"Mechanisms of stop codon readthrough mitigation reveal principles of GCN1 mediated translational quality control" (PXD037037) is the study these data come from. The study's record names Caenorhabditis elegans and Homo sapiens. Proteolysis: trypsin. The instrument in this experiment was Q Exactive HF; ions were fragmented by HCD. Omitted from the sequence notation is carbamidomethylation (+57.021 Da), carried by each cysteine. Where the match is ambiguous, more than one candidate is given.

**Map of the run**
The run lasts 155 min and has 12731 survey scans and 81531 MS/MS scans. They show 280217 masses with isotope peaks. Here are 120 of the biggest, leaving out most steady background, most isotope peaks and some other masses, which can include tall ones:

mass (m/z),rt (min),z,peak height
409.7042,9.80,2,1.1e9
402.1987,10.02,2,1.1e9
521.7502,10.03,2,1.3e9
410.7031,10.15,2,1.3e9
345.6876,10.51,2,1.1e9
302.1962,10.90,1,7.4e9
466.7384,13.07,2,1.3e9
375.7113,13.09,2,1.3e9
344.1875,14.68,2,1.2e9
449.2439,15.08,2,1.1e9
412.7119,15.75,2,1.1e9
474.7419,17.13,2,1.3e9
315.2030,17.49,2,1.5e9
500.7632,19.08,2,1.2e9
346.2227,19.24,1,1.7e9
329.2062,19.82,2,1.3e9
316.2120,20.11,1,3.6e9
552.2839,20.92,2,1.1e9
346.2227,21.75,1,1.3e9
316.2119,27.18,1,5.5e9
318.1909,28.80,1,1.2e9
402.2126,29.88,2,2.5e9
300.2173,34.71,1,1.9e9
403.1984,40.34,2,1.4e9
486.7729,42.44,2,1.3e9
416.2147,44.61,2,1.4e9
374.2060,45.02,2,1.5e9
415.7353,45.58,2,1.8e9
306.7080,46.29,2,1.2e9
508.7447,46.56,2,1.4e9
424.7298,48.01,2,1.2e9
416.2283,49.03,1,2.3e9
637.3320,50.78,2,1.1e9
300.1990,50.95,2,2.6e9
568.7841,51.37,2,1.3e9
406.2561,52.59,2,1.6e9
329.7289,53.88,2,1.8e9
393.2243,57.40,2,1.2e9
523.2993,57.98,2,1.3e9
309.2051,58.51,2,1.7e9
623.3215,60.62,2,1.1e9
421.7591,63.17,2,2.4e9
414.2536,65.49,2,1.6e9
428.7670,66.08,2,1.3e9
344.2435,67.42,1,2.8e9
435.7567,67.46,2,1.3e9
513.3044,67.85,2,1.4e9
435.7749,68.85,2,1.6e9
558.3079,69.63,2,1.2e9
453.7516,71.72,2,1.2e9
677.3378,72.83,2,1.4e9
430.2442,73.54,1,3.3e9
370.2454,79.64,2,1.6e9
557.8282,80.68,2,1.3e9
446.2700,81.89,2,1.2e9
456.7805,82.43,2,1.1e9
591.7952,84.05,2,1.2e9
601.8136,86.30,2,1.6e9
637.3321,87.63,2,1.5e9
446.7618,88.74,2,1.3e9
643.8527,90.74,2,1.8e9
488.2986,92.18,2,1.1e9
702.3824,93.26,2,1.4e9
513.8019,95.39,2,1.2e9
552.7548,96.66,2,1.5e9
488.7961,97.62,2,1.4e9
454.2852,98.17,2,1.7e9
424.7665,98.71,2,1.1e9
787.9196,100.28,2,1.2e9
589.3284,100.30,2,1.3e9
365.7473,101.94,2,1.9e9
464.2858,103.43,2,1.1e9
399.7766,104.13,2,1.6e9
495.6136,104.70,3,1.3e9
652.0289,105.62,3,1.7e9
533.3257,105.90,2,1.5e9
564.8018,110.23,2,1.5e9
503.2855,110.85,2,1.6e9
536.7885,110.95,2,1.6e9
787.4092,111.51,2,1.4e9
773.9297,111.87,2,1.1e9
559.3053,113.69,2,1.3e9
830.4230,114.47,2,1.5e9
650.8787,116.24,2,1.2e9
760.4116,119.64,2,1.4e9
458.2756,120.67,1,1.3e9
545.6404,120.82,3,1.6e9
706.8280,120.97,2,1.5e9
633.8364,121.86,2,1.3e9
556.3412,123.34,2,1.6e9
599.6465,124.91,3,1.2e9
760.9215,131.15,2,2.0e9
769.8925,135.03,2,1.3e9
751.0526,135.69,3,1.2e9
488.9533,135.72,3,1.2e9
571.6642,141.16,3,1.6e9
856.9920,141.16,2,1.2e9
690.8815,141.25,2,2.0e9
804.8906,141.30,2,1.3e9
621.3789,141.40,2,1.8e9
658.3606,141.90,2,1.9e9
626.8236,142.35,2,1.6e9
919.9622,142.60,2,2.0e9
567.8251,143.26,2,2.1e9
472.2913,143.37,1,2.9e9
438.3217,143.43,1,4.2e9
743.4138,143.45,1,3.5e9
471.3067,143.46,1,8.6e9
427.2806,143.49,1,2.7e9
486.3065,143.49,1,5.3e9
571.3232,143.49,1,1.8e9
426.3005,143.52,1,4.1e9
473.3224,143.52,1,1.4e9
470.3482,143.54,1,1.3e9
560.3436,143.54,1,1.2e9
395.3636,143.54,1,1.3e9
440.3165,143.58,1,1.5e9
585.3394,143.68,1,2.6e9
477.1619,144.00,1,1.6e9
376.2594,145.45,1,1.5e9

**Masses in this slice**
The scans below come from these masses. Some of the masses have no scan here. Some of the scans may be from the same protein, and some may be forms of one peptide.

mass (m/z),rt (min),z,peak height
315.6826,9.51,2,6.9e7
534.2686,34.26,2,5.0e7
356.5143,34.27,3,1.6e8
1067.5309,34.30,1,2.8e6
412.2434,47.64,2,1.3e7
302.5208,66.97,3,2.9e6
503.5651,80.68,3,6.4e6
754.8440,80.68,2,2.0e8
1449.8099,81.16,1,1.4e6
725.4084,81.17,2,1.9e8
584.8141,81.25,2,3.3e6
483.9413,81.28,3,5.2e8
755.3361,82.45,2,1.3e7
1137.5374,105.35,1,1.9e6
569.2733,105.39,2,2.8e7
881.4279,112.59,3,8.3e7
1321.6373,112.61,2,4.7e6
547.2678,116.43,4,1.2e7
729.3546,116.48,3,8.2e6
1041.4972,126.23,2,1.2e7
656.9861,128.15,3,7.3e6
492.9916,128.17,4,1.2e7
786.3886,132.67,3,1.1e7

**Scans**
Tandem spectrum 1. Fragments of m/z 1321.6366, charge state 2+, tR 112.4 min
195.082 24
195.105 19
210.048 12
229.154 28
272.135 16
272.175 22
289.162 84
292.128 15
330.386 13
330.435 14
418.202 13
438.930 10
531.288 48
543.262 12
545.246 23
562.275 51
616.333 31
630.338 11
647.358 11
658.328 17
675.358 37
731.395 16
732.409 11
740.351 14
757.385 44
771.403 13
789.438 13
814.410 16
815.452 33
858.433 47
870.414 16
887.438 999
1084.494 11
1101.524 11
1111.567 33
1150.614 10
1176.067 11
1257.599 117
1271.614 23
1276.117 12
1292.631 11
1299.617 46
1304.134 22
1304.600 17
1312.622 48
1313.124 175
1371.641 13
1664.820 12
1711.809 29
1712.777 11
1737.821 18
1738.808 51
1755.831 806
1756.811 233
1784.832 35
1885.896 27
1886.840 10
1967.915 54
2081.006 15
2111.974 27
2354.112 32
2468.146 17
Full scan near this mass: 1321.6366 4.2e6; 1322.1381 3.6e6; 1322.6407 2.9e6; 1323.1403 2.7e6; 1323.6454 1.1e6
Peaks accounted for: 289.162 is y(2) +NR, 418.202 is y(3) +E, 531.288 is y(4) +I, 757.385 is y(6) +PE, 858.433 is y(7) +T, 1101.524 is y(9) +NE, 1271.614 is y(11) +GL, 1755.831 is y(15), 1967.915 is y(17) +PD, 2081.006 is y(18) +I, 1176.067 is y(20) 2+ +NR, 292.128 is b(2) +YQ, 562.275 is b(4) +NR, 675.358 is b(5) +I, 887.438 is b(7) +PD, 1371.641 is b(11), 1784.832 is b(15), 1885.896 is b(16) +T, 2111.974 is b(18) +PE, 2354.112 is b(20) +IE, 2468.146 is b(21) +N, 272.135 is y(2)-NH3, 740.351 is y(6)-NH3, 1084.494 is y(9)-NH3, 1737.821 is y(15)-H2O, 1738.808 is y(15)-NH3, 545.246 is b(4)-NH3, 658.328 is b(5)-NH3, 870.414 is b(7)-NH3, 647.358 is a(5), 1312.622 is parent-H2O 2+, 1313.124 is parent-NH3 2+
Sequences that fit:
#1 YQNRIPDPCNIGLNETPEIENR, probability 0.99
From: ATP synthase subunit d, mitochondrial (atp-5, Q17763)

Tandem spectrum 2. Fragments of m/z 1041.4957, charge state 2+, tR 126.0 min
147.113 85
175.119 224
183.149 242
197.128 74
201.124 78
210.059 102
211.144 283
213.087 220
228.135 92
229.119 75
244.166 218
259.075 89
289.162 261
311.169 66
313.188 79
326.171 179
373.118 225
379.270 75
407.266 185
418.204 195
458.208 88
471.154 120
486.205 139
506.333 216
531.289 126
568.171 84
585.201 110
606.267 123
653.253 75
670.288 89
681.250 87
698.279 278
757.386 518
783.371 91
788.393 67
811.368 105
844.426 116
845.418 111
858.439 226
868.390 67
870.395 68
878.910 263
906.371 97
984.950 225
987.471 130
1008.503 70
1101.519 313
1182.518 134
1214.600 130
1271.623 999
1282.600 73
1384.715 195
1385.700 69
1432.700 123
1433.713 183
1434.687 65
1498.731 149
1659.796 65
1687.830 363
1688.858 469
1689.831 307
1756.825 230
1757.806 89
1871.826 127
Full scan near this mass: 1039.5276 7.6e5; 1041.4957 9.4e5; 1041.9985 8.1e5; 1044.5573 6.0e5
Relative to scan 1, this peptide measures about 560.28 Da lighter. Shared peaks include scan 1's y(2), y(3), y(4), y(6), y(7), y(9) and y(11). Moved by the same mass: scan 1's b(11) to 811.368 (b(7) here).
Peaks accounted for: 175.119 is y(1) +R, 289.162 is y(2) +N, 418.204 is y(3) +E, 531.289 is y(4) +I, 757.386 is y(6) +PE, 858.439 is y(7) +T, 987.471 is y(8) +E, 1101.519 is y(9) +N, 1214.600 is y(10) +L, 1271.623 is y(11) +G, 1384.715 is y(12) +I, 1756.825 is y(15) +PCN(+0.98), 878.910 is y(15) 2+, 1871.826 is y(16) +D, 984.950 is y(17) 2+ +P, 211.144 is b(2) +IP, 326.171 is b(3) +D, 698.279 is b(6) +PCN(+0.98), 811.368 is b(7) +I, 868.390 is b(8) +G, 870.395 is y(15)-NH3 2+, 681.250 is b(6)-NH3, 183.149 is a(2), 670.288 is a(6), 783.371 is a(7), 201.124 is int N(+0.98)I-CO, 213.087 is int PD, 228.135 is int LN, 229.119 is int N(+0.98)I, 373.118 is int DPC, 486.205 is int PCN(+0.98)I, 585.201 is int PDPCN(+0.98)
Sequences that fit:
#1 IPDPCN(+0.98)IGLNETPEIENR, probability 0.75
From: ATP synthase subunit d, mitochondrial (atp-5, Q17763), if the peptide is right

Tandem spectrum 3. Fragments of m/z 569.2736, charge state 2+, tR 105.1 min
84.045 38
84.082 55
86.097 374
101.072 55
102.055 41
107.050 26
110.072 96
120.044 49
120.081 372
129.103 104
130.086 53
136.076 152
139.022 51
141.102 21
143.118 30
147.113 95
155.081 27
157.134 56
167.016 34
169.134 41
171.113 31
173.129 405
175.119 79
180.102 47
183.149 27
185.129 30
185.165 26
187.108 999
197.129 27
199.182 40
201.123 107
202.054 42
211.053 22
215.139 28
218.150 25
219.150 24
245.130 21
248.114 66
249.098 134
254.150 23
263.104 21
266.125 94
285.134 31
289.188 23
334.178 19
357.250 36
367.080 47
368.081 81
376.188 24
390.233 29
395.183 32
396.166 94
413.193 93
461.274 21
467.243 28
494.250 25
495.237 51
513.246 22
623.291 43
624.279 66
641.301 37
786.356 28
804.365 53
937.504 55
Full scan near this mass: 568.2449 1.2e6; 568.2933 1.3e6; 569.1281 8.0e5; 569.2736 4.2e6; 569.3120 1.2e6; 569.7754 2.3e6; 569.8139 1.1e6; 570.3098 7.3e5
Peaks accounted for: 187.108 is y(2) +PA, 334.178 is y(3) +F, 266.125 is b(2) +QH, 413.193 is b(3) +F, 641.301 is b(5) +VE, 804.365 is b(6) +Y, 248.114 is b(2)-H2O, 249.098 is b(2)-NH3, 395.183 is b(3)-H2O, 396.166 is b(3)-NH3, 494.250 is b(4)-H2O, 495.237 is b(4)-NH3, 623.291 is b(5)-H2O, 624.279 is b(5)-NH3, 786.356 is b(6)-H2O, 101.072 is a(1), 245.130 is int FP, 285.134 is int HF, 376.188 is int FVE, 513.246 is int HFVE, 84.045 is imm. E-H2O, 102.055 is imm. E, 110.072 is imm. H, 120.081 is imm. F, 136.076 is imm. Y
Sequences that fit:
#1 QHFVEYFPA, probability 0.99
From: ATP synthase subunit d, mitochondrial (atp-5, Q17763)

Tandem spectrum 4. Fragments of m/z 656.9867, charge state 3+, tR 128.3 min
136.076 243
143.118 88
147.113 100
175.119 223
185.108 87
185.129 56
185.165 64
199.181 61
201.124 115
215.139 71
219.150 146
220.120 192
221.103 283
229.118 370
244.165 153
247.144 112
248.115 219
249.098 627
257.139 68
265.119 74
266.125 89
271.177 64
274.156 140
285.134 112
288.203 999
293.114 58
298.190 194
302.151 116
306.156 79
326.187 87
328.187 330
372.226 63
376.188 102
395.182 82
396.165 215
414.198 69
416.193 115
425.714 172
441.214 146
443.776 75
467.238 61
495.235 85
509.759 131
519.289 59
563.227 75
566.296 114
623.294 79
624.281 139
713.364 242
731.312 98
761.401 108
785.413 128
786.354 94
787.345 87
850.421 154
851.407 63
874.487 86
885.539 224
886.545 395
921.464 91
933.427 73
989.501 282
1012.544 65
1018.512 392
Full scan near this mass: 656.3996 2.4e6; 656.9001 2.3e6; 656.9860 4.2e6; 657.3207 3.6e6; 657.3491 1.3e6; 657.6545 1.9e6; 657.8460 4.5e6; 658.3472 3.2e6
Peaks accounted for: 175.119 is y(1) +R, 288.203 is y(2) +L, 566.296 is y(4) +YD, 713.364 is y(5) +F, 850.421 is y(6) +H, 425.714 is y(6) 2+, 921.464 is y(7) +A, 1018.512 is y(8) +P, 509.759 is y(8) 2+, 266.125 is b(2) +QH, 271.177 is y(2)-NH3, 248.115 is b(2)-H2O, 249.098 is b(2)-NH3, 395.182 is b(3)-H2O, 396.165 is b(3)-NH3, 495.235 is b(4)-NH3, 623.294 is b(5)-H2O, 624.281 is b(5)-NH3, 786.354 is b(6)-H2O, 787.345 is b(6)-NH3, 933.427 is b(7)-H2O, 201.124 is int VE-CO, 219.150 is int FV-CO, 229.118 is int VE, 247.144 is int FV, 257.139 is int HF-CO, 265.119 is int EY-CO, 285.134 is int HF, 293.114 is int EY, 306.156 is int PAH, 376.188 is int FVE, 563.227 is int HFYD, 731.312 is int PAHFYD, 136.076 is imm. Y
Sequences that fit:
#1 QHFVEYFPAHFYDLR, probability 0.99
From: ATP synthase subunit d, mitochondrial (atp-5, Q17763)

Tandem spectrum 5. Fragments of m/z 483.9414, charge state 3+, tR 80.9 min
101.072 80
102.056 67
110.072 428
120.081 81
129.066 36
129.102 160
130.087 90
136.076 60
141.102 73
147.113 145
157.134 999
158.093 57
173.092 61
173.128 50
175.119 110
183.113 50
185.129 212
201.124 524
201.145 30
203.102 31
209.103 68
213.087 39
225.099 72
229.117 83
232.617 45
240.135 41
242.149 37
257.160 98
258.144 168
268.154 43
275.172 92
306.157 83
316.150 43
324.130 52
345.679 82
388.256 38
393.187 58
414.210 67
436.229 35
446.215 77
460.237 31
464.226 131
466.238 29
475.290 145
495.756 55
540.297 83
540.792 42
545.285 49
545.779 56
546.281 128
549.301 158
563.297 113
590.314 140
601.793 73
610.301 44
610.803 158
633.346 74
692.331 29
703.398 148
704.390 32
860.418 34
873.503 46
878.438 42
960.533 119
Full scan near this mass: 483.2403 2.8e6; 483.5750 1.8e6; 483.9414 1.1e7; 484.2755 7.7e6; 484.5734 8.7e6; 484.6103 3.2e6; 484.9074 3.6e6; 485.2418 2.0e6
Peaks accounted for: 147.113 is y(1) +K, 275.172 is y(2) +Q, 388.256 is y(3) +L, 475.290 is y(4) +S, 590.314 is y(5) +D, 703.398 is y(6) +L, 873.503 is y(8) +AV, 960.533 is y(9) +S, 549.301 is y(10) 2+ +H, 633.346 is y(12) 2+ +PA, 185.129 is b(2) +AL, 129.102 is y(1)-H2O, 130.087 is y(1)-NH3, 257.160 is y(2)-H2O, 258.144 is y(2)-NH3, 540.297 is y(10)-H2O 2+, 540.792 is y(10)-NH3 2+, 157.134 is a(2), 173.128 is int SL-CO, 183.113 is int SL-H2O, 201.124 is int SL, 209.103 is int AH, 225.099 is int HS, 229.117 is int LD, 242.149 is int LQ, 306.157 is int PAH, 316.150 is int LDS, 393.187 is int PAHS, 464.226 is int PAHSA, 563.297 is int PAHSAV, 101.072 is imm. Q, 110.072 is imm. H
Sequences that fit:
#1 ALPAHSAVLDSLQK, probability 0.99
From: ATP synthase subunit d, mitochondrial (atp-5, Q17763)

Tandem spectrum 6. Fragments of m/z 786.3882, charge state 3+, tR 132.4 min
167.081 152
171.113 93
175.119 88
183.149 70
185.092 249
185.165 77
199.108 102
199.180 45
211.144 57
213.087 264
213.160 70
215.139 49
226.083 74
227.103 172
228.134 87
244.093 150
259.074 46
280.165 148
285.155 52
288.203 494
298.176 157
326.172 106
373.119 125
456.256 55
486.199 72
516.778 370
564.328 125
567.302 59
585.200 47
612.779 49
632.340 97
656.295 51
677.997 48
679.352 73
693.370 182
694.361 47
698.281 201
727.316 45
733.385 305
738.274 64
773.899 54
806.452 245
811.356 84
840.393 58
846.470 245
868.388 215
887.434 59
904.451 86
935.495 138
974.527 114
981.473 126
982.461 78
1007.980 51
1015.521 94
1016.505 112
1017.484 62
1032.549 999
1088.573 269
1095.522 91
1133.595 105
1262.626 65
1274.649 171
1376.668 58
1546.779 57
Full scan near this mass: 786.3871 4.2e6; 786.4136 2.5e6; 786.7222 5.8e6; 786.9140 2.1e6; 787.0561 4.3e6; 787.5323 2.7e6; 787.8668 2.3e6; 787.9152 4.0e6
Peaks accounted for: 564.328 is y(4), 693.370 is y(5) +E, 806.452 is y(6) +I, 935.495 is y(7) +E, 1032.549 is y(8) +P, 516.778 is y(8) 2+, 1133.595 is y(9) +T, 567.302 is y(9) 2+, 1262.626 is y(10) +E, 1376.668 is y(11) +N, 1546.779 is y(13) +GL, 773.899 is y(13) 2+, 1016.505 is y(17) 2+, 677.997 is y(17) 3+, 211.144 is b(2) +IP, 326.172 is b(3) +D, 698.281 is b(6) +PCN(+0.98), 868.388 is b(8) +IG, 981.473 is b(9) +L, 1095.522 is b(10) +N, 1015.521 is y(8)-NH3, 1007.980 is y(17)-NH3 2+, 183.149 is a(2), 298.176 is a(3), 840.393 is a(8), 171.113 is int IG, 185.092 is int PD-CO, 199.108 is int TP, 213.087 is int PD, 226.083 is int NE-H2O, 227.103 is int PE, 228.134 is int LN, 244.093 is int NE, 285.155 is int GLN, 373.119 is int DPC, 486.199 is int PCN(+0.98)I, 585.200 is int PDPCN(+0.98)
Sequences that fit:
#1 IPDPCN(+0.98)IGLNETPEIENRFK, probability 0.95
From: ATP synthase subunit d, mitochondrial (atp-5, Q17763)

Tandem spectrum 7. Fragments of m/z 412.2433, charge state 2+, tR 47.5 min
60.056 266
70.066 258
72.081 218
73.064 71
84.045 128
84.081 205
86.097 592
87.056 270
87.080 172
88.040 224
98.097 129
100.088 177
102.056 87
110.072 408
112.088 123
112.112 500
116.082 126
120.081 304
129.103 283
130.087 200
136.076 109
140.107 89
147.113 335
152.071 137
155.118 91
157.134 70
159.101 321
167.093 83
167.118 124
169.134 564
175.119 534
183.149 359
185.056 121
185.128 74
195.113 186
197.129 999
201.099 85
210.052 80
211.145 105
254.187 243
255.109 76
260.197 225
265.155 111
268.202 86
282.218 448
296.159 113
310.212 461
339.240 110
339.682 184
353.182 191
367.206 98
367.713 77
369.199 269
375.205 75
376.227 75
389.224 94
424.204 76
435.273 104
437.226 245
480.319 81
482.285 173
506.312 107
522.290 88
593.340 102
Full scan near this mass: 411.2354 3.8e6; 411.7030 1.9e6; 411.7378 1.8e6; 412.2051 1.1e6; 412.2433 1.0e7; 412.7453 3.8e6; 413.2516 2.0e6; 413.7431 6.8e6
Peaks accounted for: none
Sequences that fit: not identified

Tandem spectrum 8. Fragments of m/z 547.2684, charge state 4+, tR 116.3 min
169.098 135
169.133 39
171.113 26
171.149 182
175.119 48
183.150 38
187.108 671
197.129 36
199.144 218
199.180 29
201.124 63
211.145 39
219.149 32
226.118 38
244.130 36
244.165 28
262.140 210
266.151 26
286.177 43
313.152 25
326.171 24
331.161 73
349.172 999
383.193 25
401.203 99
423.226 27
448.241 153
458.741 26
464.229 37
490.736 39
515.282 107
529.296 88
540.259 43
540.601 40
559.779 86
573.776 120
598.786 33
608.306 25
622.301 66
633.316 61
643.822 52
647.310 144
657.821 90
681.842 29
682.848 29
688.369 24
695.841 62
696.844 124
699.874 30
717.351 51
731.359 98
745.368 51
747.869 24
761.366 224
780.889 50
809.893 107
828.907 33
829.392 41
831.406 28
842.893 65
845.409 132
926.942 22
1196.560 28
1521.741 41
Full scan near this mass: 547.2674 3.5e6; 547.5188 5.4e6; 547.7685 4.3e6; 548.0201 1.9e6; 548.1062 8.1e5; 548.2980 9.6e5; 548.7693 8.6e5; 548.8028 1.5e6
Peaks accounted for: 187.108 is y(2) +PA, 169.098 is b(2) +AP, 266.151 is b(3) +P, 657.821 is b(11) 2+, 731.359 is b(12) 2+ +F, 780.889 is b(13) 2+ +V, 845.409 is b(14) 2+ +E, 926.942 is b(15) 2+ +Y, 326.171 is int PVE, 423.226 is int PPVE
Sequences that fit:
#1 APPVEHFDRQHFVEYFPA, probability 0.99
From: ATP synthase subunit d, mitochondrial (atp-5, Q17763)

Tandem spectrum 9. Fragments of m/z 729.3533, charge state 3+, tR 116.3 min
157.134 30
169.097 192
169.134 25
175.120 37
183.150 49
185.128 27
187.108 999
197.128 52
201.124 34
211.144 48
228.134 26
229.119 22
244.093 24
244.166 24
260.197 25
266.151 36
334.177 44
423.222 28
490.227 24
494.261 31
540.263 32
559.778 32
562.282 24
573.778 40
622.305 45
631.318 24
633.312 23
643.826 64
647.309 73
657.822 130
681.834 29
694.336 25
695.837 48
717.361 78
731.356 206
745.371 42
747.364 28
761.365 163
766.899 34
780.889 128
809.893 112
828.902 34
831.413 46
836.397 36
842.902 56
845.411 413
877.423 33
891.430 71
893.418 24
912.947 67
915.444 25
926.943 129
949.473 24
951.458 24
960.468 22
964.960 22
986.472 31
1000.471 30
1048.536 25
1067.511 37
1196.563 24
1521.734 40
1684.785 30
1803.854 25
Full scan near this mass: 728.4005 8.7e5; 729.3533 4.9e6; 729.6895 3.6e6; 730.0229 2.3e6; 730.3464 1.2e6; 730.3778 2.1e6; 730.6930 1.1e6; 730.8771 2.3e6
Same neutral mass as scan 8, at another charge and at about the same time. Recurring here: that scan's b(2), b(3), b(11) 2+, b(12) 2+, b(13) 2+, b(14) 2+, b(15) 2+ and y(2).
Peaks accounted for: 187.108 is y(2) +PA, 334.177 is y(3) +F, 169.097 is b(2) +AP, 266.151 is b(3) +P, 494.261 is b(5) +VE, 631.318 is b(6) +H, 893.418 is b(8) +FD, 657.822 is b(11) 2+ +RQH, 731.356 is b(12) 2+ +F, 780.889 is b(13) 2+ +V, 845.411 is b(14) 2+ +E, 926.943 is b(15) 2+ +Y, 1000.471 is b(16) 2+ +F, 695.837 is y(11)-H2O 2+, 169.134 is int PV-CO, 197.128 is int PV, 201.124 is int VE-CO, 229.119 is int VE, 423.222 is int PPVE
Sequences that fit:
#1 APPVEHFDRQHFVEYFPA, probability 0.99
From: ATP synthase subunit d, mitochondrial (atp-5, Q17763)

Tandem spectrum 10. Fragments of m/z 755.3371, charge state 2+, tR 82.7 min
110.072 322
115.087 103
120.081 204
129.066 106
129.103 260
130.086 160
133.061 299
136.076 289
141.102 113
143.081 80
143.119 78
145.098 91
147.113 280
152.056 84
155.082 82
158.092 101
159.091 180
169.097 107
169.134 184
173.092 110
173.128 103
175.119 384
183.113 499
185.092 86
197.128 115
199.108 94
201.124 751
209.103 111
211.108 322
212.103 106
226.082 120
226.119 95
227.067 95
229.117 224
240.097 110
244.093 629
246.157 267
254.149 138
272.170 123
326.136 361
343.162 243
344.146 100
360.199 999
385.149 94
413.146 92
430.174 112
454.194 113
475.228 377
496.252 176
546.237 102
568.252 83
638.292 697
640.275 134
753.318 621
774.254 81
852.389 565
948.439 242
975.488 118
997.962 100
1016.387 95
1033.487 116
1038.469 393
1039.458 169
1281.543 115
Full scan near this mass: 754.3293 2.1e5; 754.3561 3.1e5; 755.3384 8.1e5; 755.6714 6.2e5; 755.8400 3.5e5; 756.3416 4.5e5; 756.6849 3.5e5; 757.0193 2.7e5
Peaks accounted for: 175.119 is y(1) +R, 246.157 is y(2) +A, 360.199 is y(3) +N, 475.228 is y(4) +N(+0.98), 638.292 is y(5) +Y, 753.318 is y(6) +D, 852.389 is y(7) +V, 1038.469 is y(8) +W, 1281.543 is y(10) +DQ, 229.117 is b(2) +EV, 344.146 is b(3) +D, 158.092 is y(1)-NH3, 211.108 is b(2)-H2O, 326.136 is b(3)-H2O, 454.194 is b(4)-H2O, 640.275 is b(5)-H2O, 201.124 is a(2), 244.093 is int DQ, 343.162 is int VDQ, 430.174 is int DQW, 136.076 is imm. Y, 159.091 is imm. W
Sequences that fit:
#1 EVDQWVDYN(+0.98)NAR, probability 0.95
From: ATP synthase subunit d, mitochondrial (atp-5, Q17763)

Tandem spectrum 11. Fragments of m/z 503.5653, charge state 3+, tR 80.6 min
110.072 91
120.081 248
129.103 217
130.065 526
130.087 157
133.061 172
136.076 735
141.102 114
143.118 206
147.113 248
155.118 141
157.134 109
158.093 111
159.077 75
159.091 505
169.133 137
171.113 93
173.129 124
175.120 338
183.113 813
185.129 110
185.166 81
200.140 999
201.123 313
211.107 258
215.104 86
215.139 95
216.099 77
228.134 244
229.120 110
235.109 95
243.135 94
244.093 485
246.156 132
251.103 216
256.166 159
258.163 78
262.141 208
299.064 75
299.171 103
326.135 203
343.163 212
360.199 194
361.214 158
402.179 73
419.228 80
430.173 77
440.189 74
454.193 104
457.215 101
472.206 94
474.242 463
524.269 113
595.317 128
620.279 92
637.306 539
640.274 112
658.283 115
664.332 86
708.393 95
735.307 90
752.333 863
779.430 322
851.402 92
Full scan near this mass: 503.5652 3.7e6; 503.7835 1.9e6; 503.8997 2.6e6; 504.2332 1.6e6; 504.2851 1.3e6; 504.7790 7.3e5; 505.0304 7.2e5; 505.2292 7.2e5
Compared with scan 10, the neutral mass is about 0.99 Da lighter. The peaks in common include that scan's b(2), y(1), y(2) and y(3). Shifted by that mass: that scan's y(4) to 474.242, y(5) to 637.306, y(6) to 752.333, y(7) to 851.402.
Peaks accounted for: 175.120 is y(1) +R, 246.156 is y(2) +A, 360.199 is y(3) +N, 474.242 is y(4) +N, 637.306 is y(5) +Y, 752.333 is y(6) +D, 851.402 is y(7) +V, 229.120 is b(2) +EV, 472.206 is b(4) +DQ, 658.283 is b(5) +W, 158.093 is y(1)-NH3, 457.215 is y(4)-NH3, 620.279 is y(5)-NH3, 735.307 is y(6)-NH3, 211.107 is b(2)-H2O, 326.135 is b(3)-H2O, 454.193 is b(4)-H2O, 640.274 is b(5)-H2O, 201.123 is a(2), 215.104 is int VD, 216.099 is int DQ-CO, 244.093 is int DQ, 343.163 is int VDQ, 430.173 is int DQW, 136.076 is imm. Y, 159.091 is imm. W
Sequences that fit:
#1 EVDQWVDYNNAR, probability 0.99
From: ATP synthase subunit d, mitochondrial (atp-5, Q17763)

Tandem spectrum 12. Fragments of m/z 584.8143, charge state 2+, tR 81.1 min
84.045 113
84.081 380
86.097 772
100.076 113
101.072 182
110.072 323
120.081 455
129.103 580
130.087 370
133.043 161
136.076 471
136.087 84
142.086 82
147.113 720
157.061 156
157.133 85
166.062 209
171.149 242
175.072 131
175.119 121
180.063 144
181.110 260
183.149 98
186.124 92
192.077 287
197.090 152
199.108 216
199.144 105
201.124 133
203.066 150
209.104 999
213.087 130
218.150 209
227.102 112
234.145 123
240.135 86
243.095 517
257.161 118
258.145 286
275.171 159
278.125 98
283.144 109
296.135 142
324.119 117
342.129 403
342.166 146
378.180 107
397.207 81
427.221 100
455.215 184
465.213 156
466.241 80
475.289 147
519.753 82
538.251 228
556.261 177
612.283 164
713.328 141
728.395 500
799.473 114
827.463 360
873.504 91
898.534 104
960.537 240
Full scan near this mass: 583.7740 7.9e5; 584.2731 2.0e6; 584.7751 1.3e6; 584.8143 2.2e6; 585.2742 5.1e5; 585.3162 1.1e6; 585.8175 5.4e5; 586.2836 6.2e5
Compared with scan 5, this peptide measures about 281.19 Da lighter. The two peak together, so the shorter may have broken off the longer in the ion source. Shared peaks include scan 5's y(1), y(2), y(4), y(8) and y(9).
Peaks accounted for: 147.113 is y(1) +K, 275.171 is y(2) +Q, 475.289 is y(4) +SL, 873.504 is y(8), 960.537 is y(9) +S, 209.104 is b(2) +AH, 296.135 is b(3) +S, 466.241 is b(5) +AV, 129.103 is y(1)-H2O, 130.087 is y(1)-NH3, 257.161 is y(2)-H2O, 258.145 is y(2)-NH3, 278.125 is b(3)-H2O, 181.110 is a(2), 84.045 is imm. Q-NH3, 84.081 is imm. K-NH3, 86.097 is imm. L/I, 101.072 is imm. Q, 110.072 is imm. H
Sequences that fit:
#1 AHSAVLDSLQK, probability 0.90
From: ATP synthase subunit d, mitochondrial (atp-5, Q17763)

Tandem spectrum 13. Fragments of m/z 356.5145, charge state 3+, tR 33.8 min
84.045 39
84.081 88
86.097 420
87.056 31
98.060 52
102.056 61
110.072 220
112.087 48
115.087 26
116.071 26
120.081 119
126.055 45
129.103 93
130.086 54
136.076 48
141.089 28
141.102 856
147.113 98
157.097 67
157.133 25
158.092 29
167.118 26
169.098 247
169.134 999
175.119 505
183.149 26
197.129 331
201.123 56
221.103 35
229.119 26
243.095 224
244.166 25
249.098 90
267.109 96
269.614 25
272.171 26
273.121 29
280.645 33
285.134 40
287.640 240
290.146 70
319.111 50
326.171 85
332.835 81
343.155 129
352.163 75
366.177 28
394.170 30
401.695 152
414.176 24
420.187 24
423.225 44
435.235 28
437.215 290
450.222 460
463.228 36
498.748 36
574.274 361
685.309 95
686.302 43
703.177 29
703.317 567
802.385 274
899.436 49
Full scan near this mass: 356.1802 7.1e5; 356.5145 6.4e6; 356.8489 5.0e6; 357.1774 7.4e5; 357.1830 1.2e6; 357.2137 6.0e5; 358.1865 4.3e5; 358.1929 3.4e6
Peaks accounted for: 175.119 is y(1) +R, 290.146 is y(2) +D, 437.215 is y(3) +F, 574.274 is y(4) +H, 287.640 is y(4) 2+, 703.317 is y(5) +E, 352.163 is y(5) 2+, 802.385 is y(6) +V, 401.695 is y(6) 2+, 899.436 is y(7) +P, 450.222 is y(7) 2+, 498.748 is y(8) 2+ +P, 332.835 is y(8) 3+, 169.098 is b(2) +AP, 158.092 is y(1)-NH3, 273.121 is y(2)-NH3, 420.187 is y(3)-NH3, 685.309 is y(5)-H2O, 343.155 is y(5)-H2O 2+, 141.102 is a(2), 169.134 is int PV-CO, 197.129 is int PV, 201.123 is int VE-CO, 229.119 is int VE, 249.098 is int EH-H2O, 267.109 is int EH, 285.134 is int HF, 326.171 is int PVE, 366.177 is int VEH, 414.176 is int EHF, 423.225 is int PPVE, 463.228 is int PVEH, 84.045 is imm. E-H2O, 102.056 is imm. E, 110.072 is imm. H, 112.087 is imm. R-NH3, 120.081 is imm. F
Sequences that fit:
#1 APPVEHFDR, probability 0.99
From: ATP synthase subunit d, mitochondrial (atp-5, Q17763)

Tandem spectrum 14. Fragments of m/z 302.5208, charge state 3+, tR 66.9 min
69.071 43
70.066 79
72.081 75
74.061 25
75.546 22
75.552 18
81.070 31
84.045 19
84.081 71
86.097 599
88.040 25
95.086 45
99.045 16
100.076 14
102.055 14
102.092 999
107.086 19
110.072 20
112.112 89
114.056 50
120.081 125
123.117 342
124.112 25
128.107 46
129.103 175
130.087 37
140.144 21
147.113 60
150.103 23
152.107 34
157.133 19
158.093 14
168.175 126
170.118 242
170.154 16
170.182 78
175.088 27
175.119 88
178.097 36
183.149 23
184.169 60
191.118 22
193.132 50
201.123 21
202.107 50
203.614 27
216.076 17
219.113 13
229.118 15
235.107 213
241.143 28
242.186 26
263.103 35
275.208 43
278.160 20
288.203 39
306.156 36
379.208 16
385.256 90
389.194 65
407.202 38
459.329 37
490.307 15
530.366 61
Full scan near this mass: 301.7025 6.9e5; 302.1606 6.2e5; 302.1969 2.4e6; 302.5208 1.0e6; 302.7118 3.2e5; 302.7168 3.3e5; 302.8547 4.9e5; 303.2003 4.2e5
Peaks accounted for: 147.113 is y(1) +K, 74.061 is y(1) 2+, 275.208 is y(2) +K, 459.329 is y(4) +AL, 530.366 is y(5) +A, 229.118 is b(2) +ID, 129.103 is y(1)-H2O, 130.087 is y(1)-NH3, 201.123 is a(2), 84.081 is imm. K-NH3, 86.097 is imm. L/I, 88.040 is imm. D, 120.081 is imm. F
Sequences that fit:
#1 IDFAALKK, probability 0.95
From: ATP synthase subunit d, mitochondrial (atp-5, Q17763)

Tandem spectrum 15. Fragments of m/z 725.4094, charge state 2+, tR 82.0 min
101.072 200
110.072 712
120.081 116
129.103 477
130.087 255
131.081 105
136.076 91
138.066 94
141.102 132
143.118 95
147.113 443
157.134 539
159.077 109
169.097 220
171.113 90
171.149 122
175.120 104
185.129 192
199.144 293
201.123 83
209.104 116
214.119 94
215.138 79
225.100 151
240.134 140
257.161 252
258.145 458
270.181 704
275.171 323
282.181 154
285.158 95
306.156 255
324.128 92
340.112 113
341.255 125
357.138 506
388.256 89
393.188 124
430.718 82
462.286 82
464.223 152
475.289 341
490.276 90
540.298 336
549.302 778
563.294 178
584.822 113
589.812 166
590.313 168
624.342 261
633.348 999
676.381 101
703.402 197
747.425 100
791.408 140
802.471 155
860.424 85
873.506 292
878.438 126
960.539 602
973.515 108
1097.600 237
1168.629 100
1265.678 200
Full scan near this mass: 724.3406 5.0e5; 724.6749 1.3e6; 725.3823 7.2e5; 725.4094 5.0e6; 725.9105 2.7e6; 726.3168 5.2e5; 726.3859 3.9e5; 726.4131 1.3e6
The same neutral mass as scan 5, at another charge. The peaks in common include that scan's y(3), y(4), y(5), y(6), y(8), y(9), y(10) 2+ and y(12) 2+.
Peaks accounted for: 147.113 is y(1) +K, 275.171 is y(2) +Q, 388.256 is y(3) +L, 475.289 is y(4) +S, 590.313 is y(5) +D, 703.402 is y(6) +L, 802.471 is y(7) +V, 873.506 is y(8) +A, 960.539 is y(9) +S, 1097.600 is y(10) +H, 549.302 is y(10) 2+, 1168.629 is y(11) +A, 584.822 is y(11) 2+, 1265.678 is y(12) +P, 633.348 is y(12) 2+, 185.129 is b(2) +AL, 282.181 is b(3) +P, 490.276 is b(5) +AH, 747.425 is b(8) +SAV, 129.103 is y(1)-H2O, 130.087 is y(1)-NH3, 257.161 is y(2)-H2O, 258.145 is y(2)-NH3, 540.298 is y(10)-H2O 2+, 624.342 is y(12)-H2O 2+, 157.134 is a(2), 462.286 is a(5), 131.081 is int SA-CO, 141.102 is int PA-CO, 143.118 is int AV-CO, 159.077 is int SA, 169.097 is int PA, 171.113 is int AV, 201.123 is int SL, 209.104 is int AH, 225.100 is int HS, 306.156 is int PAH, 393.188 is int PAHS, 464.223 is int PAHSA, 563.294 is int PAHSAV, 101.072 is imm. Q, 110.072 is imm. H
Sequences that fit:
#1 ALPAHSAVLDSLQK, probability 0.99
From: ATP synthase subunit d, mitochondrial (atp-5, Q17763)

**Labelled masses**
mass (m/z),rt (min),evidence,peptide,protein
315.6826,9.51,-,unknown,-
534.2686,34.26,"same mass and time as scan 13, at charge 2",APPVEHFDR,atp-5
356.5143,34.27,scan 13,APPVEHFDR,atp-5
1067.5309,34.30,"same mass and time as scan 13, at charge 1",APPVEHFDR,atp-5
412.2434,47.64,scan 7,unknown,-
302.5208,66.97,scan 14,IDFAALKK,atp-5
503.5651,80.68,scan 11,EVDQWVDYNNAR,atp-5
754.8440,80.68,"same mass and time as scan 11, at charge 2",EVDQWVDYNNAR,atp-5
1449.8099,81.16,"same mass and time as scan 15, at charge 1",ALPAHSAVLDSLQK,atp-5
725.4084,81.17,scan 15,ALPAHSAVLDSLQK,atp-5
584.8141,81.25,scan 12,AHSAVLDSLQK,atp-5
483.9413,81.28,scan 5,ALPAHSAVLDSLQK,atp-5
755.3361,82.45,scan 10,EVDQWVDYN(+0.98)NAR,atp-5
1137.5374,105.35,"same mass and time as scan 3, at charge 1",QHFVEYFPA,atp-5
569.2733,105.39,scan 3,QHFVEYFPA,atp-5
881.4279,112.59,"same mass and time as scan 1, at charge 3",YQNRIPDPCNIGLNETPEIENR,atp-5
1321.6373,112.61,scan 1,YQNRIPDPCNIGLNETPEIENR,atp-5
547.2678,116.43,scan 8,APPVEHFDRQHFVEYFPA,atp-5
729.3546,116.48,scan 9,APPVEHFDRQHFVEYFPA,atp-5
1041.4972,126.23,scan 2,IPDPCN(+0.98)IGLNETPEIENR (uncertain),"atp-5, if the peptide is right"
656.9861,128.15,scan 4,QHFVEYFPAHFYDLR,atp-5
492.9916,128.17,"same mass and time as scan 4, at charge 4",QHFVEYFPAHFYDLR,atp-5
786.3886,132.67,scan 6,IPDPCN(+0.98)IGLNETPEIENRFK,atp-5

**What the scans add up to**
- Scans 1, 3, 4, 5, 6, 8, 9, 10, 11, 12, 13, 14 and 15: 10 peptides of ATP synthase subunit d, mitochondrial (atp-5, Q17763). These scans cover residues 54-75, 94-105 and 130-177 of its 191 residues. Scan 2 may belong here too.